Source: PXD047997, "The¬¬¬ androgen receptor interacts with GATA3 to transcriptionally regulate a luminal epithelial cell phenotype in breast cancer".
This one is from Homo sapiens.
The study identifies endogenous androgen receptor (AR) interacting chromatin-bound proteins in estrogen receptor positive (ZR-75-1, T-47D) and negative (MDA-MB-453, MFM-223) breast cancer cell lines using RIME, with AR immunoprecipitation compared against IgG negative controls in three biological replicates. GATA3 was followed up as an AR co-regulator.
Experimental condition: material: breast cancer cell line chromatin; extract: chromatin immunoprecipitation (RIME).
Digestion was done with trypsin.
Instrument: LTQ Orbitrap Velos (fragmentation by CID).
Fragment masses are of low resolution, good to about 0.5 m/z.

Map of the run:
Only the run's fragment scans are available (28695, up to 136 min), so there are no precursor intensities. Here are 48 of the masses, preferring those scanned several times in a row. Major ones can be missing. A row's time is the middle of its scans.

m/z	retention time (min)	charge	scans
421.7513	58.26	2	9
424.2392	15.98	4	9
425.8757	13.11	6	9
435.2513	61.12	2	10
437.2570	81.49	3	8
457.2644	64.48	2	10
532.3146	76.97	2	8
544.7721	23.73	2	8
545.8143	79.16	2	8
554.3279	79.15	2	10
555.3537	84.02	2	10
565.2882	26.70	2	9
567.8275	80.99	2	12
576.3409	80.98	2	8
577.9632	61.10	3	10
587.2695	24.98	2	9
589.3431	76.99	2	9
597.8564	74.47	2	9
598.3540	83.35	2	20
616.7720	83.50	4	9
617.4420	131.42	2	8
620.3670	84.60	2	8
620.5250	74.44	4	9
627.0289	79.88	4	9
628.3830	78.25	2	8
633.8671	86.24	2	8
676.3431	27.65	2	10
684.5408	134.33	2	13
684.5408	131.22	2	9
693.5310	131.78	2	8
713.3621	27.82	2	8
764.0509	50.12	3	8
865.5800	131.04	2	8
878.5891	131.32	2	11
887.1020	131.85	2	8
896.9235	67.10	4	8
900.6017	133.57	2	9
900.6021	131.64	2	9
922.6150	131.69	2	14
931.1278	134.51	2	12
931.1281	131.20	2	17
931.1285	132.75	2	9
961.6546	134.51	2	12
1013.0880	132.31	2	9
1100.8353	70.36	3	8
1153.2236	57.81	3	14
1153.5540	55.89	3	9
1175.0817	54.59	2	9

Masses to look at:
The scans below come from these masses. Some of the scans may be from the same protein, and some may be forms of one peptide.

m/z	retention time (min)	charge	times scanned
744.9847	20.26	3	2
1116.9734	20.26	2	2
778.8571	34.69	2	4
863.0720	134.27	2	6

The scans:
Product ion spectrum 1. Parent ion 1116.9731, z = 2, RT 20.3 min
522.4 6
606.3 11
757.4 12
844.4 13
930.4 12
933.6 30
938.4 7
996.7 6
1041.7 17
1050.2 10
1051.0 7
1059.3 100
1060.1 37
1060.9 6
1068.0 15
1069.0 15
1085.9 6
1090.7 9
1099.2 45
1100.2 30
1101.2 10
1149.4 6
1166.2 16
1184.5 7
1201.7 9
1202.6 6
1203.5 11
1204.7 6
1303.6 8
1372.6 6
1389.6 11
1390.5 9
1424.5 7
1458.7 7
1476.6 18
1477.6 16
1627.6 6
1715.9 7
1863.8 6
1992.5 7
Annotation: y5 = 606.3; y8 = 933.6; y10 = 1201.7; y12 = 1389.6; y13 = 1476.6; y18^2+ = 996.7; b7 = 757.4; b8 = 844.4; b15 = 1627.6; y10-17 = 1184.5; y12-17 = 1372.6; y13-18 = 1458.7; y16-18 = 1715.9; parent-98^2+ = 1068.0; y12 iso1 = 1390.5; y13 iso1 = 1477.6
Rank 1: LQEEGEASSTTS(ph)PTEETTQK, probability 90%
Source protein: Androgen receptor (AR, P10275)

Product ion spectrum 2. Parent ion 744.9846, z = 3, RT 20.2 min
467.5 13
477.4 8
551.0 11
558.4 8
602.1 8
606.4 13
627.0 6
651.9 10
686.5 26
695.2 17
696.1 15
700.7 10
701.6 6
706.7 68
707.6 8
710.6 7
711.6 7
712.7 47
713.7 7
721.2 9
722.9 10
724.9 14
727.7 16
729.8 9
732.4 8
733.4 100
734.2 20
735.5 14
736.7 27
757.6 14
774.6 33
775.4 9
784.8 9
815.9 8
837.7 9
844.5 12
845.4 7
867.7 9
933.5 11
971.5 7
Same neutral mass as scan 1, in a different charge state and at about the same time. The peaks in common include that scan's b7, b8, y5 and y8.
Annotation: y4 = 477.4; y5 = 606.4; y6 = 735.5; y8 = 933.5; y8^2+ = 467.5; y9^2+ = 551.0; y11^2+ = 651.9; y14^2+ = 774.6; y16^2+ = 867.7; b6 = 686.5; b7 = 757.6; b8 = 844.5; b11-18^2+ = 558.4; parent-98^3+ = 712.7; b8 iso1 = 845.4
Rank 1: LQEEGEASSTTS(ph)PTEETTQK, probability 75%; or LQEEGEASS(ph)TTSPTEETTQK, probability 15%
Source protein: Androgen receptor (AR, P10275)

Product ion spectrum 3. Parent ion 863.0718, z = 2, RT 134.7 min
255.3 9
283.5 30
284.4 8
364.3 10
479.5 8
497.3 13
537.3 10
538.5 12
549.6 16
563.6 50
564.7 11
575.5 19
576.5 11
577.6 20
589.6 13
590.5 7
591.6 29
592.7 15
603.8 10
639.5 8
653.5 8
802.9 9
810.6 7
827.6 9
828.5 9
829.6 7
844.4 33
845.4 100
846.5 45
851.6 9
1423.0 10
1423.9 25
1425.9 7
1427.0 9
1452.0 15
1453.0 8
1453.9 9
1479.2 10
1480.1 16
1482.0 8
Annotation: none made
Rank 1: not identified

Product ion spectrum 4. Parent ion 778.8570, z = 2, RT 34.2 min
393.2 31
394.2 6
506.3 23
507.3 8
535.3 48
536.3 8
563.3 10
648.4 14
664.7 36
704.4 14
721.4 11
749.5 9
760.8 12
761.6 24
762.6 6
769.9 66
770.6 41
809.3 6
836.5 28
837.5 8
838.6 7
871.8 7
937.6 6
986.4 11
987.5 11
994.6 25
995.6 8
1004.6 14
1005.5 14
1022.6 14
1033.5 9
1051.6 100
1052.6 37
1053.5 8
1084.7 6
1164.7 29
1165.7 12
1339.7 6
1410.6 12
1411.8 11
Annotation: y5 = 535.3; y6 = 648.4; y7 = 749.5; y8 = 836.5; y9 = 937.6; y10 = 994.6; y11 = 1051.6; y12 = 1164.7; y13^2+ = 664.7; b3 = 393.2; b4 = 506.3; b5 = 563.3; b7 = 721.4; b10 = 1022.6; b13 = 1339.7; b14 = 1410.6; y11-18 = 1033.5; b7-17 = 704.4; b10-18 = 1004.6; parent-18^2+ = 769.9; b3 iso1 = 394.2; b4 iso1 = 507.3; y5 iso1 = 536.3; y8 iso1 = 837.5; y10 iso1 = 995.6; y11 iso1 = 1052.6; y12 iso1 = 1165.7; b14 iso1 = 1411.8
Rank 1: DNYLGGTSTISDN(deam)AK, probability 95%
Source protein: Androgen receptor (AR, P10275)

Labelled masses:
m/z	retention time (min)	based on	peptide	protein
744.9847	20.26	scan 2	LQEEGEASSTTS(ph)PTEETTQK (site uncertain)	AR
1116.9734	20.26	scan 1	LQEEGEASSTTS(ph)PTEETTQK	AR
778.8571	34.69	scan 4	DNYLGGTSTISDN(deam)AK	AR
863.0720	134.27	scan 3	unassigned	-

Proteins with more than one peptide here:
- Scans 1, 2 and 4: 2 peptides of Androgen receptor (AR, P10275). These scans cover residues 223-237 and 640-659 of its 920 residues.